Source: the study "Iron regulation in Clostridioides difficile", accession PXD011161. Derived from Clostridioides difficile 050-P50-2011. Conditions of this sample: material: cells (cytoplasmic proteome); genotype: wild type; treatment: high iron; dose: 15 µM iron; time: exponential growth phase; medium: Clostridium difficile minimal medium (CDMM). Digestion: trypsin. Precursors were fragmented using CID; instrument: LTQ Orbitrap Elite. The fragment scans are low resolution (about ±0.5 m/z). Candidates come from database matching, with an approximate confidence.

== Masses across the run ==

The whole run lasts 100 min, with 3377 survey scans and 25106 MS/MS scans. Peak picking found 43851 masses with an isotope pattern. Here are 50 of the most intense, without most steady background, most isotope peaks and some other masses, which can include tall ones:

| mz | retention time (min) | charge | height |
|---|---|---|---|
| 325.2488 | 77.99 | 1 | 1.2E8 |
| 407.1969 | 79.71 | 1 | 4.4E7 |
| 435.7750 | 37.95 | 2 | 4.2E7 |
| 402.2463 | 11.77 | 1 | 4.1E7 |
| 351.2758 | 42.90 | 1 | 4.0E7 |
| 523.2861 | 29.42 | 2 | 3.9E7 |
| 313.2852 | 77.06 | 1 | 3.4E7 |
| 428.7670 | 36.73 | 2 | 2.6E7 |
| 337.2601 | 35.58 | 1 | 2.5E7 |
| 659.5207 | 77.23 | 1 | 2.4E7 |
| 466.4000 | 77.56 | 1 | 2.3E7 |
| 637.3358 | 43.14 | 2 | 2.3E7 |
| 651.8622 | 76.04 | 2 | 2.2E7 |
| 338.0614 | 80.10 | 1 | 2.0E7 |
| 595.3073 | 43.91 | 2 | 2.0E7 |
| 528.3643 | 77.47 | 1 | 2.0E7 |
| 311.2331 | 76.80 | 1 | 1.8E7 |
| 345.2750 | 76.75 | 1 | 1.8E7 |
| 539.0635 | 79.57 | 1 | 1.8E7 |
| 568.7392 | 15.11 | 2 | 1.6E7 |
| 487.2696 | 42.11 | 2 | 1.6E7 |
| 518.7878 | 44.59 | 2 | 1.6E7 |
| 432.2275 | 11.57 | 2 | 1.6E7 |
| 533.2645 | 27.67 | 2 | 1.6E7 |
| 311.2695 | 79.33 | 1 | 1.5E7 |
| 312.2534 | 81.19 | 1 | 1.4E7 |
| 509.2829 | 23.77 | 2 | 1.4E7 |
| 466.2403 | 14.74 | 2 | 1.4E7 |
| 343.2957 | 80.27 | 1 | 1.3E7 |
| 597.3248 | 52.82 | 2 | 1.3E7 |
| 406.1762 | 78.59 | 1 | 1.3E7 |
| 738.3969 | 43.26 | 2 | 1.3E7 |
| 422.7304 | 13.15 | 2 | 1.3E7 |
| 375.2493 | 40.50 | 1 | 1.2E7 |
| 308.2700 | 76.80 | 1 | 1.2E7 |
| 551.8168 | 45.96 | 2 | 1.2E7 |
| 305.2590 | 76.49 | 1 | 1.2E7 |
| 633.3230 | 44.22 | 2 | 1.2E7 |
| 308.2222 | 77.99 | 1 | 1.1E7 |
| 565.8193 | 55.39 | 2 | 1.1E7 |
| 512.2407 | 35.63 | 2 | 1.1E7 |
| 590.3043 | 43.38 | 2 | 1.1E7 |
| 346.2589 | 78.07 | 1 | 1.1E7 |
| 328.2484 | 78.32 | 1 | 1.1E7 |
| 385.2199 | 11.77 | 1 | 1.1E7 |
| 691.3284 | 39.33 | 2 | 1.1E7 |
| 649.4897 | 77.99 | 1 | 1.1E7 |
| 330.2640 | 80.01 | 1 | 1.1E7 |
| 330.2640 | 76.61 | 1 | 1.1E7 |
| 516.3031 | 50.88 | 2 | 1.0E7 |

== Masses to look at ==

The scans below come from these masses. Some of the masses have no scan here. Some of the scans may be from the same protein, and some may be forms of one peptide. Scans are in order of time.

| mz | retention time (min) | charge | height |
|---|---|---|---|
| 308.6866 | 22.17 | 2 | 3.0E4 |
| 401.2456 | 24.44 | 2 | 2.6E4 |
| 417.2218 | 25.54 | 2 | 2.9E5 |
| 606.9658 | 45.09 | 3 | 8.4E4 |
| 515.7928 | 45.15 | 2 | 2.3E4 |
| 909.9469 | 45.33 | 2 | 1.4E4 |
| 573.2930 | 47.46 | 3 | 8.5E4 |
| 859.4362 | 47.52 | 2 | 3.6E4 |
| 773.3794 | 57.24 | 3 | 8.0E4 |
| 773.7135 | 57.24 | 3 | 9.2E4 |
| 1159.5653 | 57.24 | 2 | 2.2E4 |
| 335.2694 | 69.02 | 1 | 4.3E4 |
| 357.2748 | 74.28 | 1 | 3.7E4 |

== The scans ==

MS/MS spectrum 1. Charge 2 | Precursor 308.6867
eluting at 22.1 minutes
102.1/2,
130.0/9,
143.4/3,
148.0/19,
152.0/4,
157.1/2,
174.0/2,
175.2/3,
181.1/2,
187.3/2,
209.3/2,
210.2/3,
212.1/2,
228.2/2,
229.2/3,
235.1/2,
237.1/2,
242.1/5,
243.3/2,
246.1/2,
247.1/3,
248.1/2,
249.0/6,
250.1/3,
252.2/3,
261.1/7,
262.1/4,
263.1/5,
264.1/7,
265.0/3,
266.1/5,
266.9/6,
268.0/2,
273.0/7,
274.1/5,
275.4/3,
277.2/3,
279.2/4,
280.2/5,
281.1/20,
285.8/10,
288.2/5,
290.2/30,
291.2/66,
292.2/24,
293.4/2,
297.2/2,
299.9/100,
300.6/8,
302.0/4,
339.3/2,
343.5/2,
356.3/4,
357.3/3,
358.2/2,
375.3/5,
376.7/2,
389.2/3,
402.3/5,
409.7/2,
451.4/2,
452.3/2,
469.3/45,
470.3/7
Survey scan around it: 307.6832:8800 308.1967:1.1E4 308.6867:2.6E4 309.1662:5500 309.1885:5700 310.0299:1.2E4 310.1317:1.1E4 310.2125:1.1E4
Peak labels: no assignments
Proposed sequence: no confident match

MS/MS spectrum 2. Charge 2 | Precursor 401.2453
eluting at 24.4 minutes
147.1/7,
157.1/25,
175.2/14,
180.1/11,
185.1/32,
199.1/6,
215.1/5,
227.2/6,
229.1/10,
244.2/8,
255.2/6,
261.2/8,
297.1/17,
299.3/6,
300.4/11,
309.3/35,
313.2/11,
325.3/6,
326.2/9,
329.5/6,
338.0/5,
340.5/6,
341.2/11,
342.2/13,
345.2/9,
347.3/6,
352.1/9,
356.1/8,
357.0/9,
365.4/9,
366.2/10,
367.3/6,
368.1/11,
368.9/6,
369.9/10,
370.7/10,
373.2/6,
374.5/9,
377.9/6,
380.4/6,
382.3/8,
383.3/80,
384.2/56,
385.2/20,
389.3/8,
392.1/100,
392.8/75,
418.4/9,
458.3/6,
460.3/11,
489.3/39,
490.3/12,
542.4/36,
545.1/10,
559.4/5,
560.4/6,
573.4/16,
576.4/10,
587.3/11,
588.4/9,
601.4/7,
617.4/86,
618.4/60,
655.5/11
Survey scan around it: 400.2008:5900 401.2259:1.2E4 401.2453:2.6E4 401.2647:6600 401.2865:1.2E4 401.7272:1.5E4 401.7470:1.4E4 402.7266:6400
Peak labels: no assignments
Proposed sequence: no reliable match

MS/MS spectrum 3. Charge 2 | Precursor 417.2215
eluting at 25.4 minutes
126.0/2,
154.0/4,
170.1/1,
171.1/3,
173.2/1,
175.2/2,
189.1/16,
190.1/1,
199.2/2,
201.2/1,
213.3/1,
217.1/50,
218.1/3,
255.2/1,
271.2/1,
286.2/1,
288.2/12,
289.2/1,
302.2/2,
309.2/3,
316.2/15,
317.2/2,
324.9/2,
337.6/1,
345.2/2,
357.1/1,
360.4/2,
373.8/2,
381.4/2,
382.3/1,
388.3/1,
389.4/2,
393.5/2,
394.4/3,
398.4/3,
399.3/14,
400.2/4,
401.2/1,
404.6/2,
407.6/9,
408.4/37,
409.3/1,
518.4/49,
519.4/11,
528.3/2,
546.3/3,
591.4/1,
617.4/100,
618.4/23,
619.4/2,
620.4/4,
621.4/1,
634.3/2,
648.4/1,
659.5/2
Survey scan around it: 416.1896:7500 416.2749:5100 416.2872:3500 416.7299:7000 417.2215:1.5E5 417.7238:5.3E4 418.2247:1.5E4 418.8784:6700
Peak labels: y1 +R 175.2, y4 +TEL 518.4, y5 +V 617.4, y5++ 309.2, b2 +SE 217.1, b3 +V 316.2, b5 +TE 546.3, b5-H2O 528.3, a2 189.1, y2 or a3 288.2, y3-H2O or b4-H2O 399.3, p-H2O++ 408.4, y4 isotope 519.4, y5 isotope 618.4
Proposed sequence: SEVTELR - 75%

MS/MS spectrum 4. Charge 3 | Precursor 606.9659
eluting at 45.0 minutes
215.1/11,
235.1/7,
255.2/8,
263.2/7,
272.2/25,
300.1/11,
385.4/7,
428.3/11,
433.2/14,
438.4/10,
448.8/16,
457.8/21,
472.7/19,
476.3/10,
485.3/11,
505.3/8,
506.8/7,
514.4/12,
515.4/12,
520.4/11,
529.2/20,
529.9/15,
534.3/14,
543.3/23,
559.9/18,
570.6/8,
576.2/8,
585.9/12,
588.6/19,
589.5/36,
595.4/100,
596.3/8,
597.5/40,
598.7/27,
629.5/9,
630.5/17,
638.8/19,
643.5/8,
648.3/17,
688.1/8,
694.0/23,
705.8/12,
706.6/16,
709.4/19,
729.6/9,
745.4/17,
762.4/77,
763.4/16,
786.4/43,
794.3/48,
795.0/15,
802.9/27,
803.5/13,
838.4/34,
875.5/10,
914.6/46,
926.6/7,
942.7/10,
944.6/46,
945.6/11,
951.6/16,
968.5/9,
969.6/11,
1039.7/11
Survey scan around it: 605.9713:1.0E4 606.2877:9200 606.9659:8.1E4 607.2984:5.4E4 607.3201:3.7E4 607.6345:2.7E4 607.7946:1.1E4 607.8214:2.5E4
Peak labels: y3 +EER 433.2, y4 +T 534.3, y5 +N 648.3, y6 +N 762.4, y7 +I 875.5, y7++ 438.4, y9++ +NE 559.9, y10++ +A 595.4, y11++ +S 638.8, y14++ +SLQ 802.9, b2 +TL 215.1, b5 +SLQ 543.3, b9 944.6, b9++ 472.7, b12++ +INN 643.5, y6-NH3 745.4, b9-H2O 926.6, b10-H2O 1039.7, b10-H2O++ 520.4, b13++ or y12-H2O++ 694.0, y6 isotope 763.4, b9 isotope 945.6
Proposed sequence: TLSLQSANEINNTEER - 99%

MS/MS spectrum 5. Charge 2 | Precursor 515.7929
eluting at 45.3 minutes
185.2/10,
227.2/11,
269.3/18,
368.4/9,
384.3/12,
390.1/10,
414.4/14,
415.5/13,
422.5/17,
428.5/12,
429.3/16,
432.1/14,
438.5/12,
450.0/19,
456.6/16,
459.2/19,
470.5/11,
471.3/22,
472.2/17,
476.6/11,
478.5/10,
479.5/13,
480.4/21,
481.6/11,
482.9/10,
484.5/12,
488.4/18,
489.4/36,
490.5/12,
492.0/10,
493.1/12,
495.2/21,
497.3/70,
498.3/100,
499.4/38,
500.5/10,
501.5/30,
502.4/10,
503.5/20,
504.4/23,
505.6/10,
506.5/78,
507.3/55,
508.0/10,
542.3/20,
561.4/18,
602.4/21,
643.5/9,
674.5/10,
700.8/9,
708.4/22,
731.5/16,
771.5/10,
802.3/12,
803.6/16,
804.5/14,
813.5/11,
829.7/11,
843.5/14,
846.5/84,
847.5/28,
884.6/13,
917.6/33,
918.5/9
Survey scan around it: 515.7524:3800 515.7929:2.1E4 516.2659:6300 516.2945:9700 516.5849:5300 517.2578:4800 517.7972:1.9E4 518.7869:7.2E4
Peak labels: y4 489.4, y5 +L 602.4, y6 +E 731.5, y7 +D 846.5, y8 +A 917.6, b2 +IA 185.2, b4 +DE 429.3, b5 +L 542.3, b7 +TQ 771.5, y4-H2O 471.3, p-H2O++ 506.5, y4 isotope 490.5, y7 isotope 847.5, y8 isotope 918.5
Proposed sequence: IADELTQLK - 99%

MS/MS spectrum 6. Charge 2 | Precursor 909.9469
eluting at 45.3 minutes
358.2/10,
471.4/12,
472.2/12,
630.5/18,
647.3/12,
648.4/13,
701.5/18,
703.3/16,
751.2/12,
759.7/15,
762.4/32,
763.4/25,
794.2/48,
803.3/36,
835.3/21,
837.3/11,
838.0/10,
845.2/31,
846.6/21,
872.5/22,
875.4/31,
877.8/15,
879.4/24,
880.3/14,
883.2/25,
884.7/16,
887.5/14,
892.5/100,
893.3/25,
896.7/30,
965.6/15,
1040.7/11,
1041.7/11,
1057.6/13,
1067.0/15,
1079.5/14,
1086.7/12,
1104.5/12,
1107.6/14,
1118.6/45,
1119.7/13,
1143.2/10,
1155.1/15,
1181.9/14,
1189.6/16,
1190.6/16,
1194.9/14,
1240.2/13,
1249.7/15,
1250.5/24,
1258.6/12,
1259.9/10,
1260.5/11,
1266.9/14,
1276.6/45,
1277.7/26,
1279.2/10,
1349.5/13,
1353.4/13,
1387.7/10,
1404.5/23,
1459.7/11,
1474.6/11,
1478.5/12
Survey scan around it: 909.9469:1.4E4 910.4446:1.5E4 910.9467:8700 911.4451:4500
Same neutral mass as scan 4, in a different charge state and at about the same time. Recurring here: that scan's y5, y6, y7 and y14++.
Peak labels: y5 648.4, y6 +N 762.4, y7 +I 875.4, y9 +NE 1118.6, y10 +A 1189.6, y11 +S 1276.6, y12 +Q 1404.5, y14++ +SL 803.3, b6 630.5, b7 +A 701.5, b10 +NEI 1057.6, y11-H2O 1258.6, y12-NH3 1387.7, y14-H2O++ 794.2, y9 isotope 1119.7, y11 isotope 1277.7
Proposed sequence: TLSLQSANEINNTEER - 99%

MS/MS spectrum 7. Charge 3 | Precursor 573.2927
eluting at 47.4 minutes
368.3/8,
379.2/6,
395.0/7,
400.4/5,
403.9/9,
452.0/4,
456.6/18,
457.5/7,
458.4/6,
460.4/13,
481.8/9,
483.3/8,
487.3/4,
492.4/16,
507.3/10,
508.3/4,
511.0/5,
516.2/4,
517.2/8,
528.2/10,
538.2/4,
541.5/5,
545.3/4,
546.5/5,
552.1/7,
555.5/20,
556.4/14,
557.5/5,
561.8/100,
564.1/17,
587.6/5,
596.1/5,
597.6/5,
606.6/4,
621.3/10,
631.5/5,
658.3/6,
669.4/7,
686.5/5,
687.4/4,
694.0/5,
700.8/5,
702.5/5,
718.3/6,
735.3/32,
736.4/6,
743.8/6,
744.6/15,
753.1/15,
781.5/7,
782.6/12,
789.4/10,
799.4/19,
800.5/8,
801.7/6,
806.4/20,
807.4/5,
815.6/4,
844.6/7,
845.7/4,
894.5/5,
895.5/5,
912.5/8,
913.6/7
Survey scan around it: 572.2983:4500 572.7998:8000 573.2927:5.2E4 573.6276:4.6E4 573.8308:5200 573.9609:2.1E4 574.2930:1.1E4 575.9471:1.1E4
Peak labels: y3 +M[Oxidation]GR 379.2, y4 +Q 507.3, y5 +N 621.3, y6 +N 735.3, y6++ 368.3, y7 +A 806.4, y7++ 403.9, y8++ +I 460.4, y14++ 753.1, b5 528.2, b8 +SAL 799.4, b9 +I 912.5, b10++ +A 492.4, y6-NH3 718.3, y7-NH3 789.4, b9-H2O 894.5, b10-H2O++ 483.3, y4 isotope 508.3, y6 isotope 736.4, b8 isotope 800.5, y7 isotope 807.4
Proposed sequence: VNTNVSALIANNQM[Oxidation]GR - 99%

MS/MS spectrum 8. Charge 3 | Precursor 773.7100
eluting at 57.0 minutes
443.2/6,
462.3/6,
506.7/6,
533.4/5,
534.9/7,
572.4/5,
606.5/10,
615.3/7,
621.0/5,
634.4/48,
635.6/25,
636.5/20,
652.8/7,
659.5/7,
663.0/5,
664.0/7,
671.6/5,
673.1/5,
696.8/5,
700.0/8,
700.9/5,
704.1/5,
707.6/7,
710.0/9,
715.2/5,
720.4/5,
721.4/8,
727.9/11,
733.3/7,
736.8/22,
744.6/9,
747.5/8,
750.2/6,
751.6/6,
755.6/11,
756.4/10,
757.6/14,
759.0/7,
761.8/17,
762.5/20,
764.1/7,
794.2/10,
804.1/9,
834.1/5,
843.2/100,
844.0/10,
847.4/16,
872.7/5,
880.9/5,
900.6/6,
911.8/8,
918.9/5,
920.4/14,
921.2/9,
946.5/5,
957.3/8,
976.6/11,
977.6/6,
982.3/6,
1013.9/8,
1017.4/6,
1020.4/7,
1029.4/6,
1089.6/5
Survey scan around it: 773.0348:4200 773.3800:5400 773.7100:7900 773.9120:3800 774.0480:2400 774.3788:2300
Peak labels: y4 462.3, y5 +A 533.4, y6 +T 634.4, y7 +V 733.3, y8 +N 847.4, y9 +E 976.6, y10 +L 1089.6, b8 900.6, b14++ 794.2, b15++ +V 843.2, b13-H2O++ 727.9, y6 isotope 635.6, y9 isotope 977.6
Proposed sequence: LESTQNNLN[Deamidated]NTLENVTAAESR - 40% / LESTQNNLN[Deamidated]NTIENVTAAESR - 25% / LESTQNNLNN[Deamidated]TIENVTAAESR - 10% / LESTQNNLNNTIENVTAAESR selected as M+1 - 10%

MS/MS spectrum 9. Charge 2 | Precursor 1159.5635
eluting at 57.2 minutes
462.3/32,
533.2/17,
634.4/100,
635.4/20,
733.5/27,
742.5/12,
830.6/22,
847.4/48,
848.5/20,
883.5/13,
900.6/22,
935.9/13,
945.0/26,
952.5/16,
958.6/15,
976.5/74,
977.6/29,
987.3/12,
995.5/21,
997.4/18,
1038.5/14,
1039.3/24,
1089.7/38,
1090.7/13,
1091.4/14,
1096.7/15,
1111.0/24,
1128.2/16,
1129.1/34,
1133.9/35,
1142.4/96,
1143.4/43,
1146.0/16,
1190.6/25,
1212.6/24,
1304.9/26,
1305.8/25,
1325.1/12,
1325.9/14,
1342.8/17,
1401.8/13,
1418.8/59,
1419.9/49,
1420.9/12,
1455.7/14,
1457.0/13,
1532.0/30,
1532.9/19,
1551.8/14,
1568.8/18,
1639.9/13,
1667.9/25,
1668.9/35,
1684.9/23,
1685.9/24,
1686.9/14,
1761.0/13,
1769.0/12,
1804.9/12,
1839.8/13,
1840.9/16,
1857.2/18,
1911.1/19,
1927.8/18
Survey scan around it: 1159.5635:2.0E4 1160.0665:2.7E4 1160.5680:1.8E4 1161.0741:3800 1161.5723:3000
Peak labels: y4 462.3, y6 +TA 634.4, y7 +V 733.5, y8 +N 847.4, y9 +E 976.5, y10 +L 1089.7, y11 +T 1190.6, y13 +NN 1418.8, y19++ 1038.5, b8 900.6, b12 1342.8, b15 +ENV 1684.9, y9-H2O 958.6, b8-NH3 883.5, b11-NH3 1212.6, b14-NH3 1568.8, b15-NH3 1667.9, b16-NH3 1769.0, y6 isotope 635.4, y8 isotope 848.5, y9 isotope 977.6, y10 isotope 1090.7, y13 isotope 1419.9, b15 isotope 1685.9
Proposed sequence: LESTQNNLNNTLENVTAAESR - 70% / LESTQNNLNNTIENVTAAESR - 30%
These differ only by I and L, which have the same mass.

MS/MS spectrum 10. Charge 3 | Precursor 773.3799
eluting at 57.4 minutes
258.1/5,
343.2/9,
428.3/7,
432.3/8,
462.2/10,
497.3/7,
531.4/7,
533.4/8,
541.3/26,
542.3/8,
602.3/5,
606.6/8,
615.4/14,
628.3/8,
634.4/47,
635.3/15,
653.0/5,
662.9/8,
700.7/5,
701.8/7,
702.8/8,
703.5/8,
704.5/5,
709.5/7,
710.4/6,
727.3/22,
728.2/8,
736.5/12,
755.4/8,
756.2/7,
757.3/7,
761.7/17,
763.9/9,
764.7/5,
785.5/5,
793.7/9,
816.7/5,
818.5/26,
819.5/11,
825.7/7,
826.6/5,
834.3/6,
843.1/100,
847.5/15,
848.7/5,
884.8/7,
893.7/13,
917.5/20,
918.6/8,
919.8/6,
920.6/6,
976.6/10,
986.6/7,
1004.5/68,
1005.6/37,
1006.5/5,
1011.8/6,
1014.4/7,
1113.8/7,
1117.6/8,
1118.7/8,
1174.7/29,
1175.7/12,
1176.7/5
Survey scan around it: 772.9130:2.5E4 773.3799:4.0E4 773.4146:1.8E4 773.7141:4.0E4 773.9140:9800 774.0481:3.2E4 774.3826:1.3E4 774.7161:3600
Peak labels: y4 462.2, y5 +A 533.4, y6 +T 634.4, y8 +NV 847.5, y9 +E 976.6, y12++ +NTL 653.0, b9 1014.4, b11++ +NT 615.4, b13++ +LE 736.5, b14++ +N 793.7, b15++ +V 843.1, b16++ +T 893.7, b5-H2O 541.3, b12-H2O++ 662.9, b13-H2O++ 727.3, b5-H2O isotope 542.3, y6 isotope 635.3
Proposed sequence: LESTQNNLNNTLENVTAAESR - 65% / LESTQNNLNNTIENVTAAESR - 25%
These differ only by I and L, which have the same mass.

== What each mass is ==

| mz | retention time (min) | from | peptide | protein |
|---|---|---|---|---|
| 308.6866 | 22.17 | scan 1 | no label | - |
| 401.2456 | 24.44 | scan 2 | no label | - |
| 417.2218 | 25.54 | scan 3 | SEVTELR (uncertain) | KRT16 of Homo sapiens (or a close relative), a contaminant, if the peptide is right |
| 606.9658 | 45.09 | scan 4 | TLSLQSANEINNTEER | fliC |
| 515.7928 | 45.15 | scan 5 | IADELTQLK | fliC |
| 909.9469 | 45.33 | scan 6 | TLSLQSANEINNTEER | fliC |
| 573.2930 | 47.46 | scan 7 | VNTNVSALIANNQM[Oxidation]GR | fliC |
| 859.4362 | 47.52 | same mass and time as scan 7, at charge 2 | VNTNVSALIANNQM[Oxidation]GR | fliC |
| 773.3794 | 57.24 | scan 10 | LESTQNNLNNTLENVTAAESR (I or L uncertain) | fliC |
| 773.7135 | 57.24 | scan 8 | LESTQNNLN[Deamidated]NTLENVTAAESR (modification uncertain) | fliC |
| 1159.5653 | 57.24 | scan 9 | LESTQNNLNNTLENVTAAESR (I or L uncertain) | fliC |
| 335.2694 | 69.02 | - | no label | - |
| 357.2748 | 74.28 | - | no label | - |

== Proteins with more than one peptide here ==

- Scans 4, 5, 6, 7, 8, 9 and 10: 4 peptides of Flagellin (fliC, Q18CX7). These scans cover residues 3-18, 92-107, 110-118 and 228-248 of its 290 residues.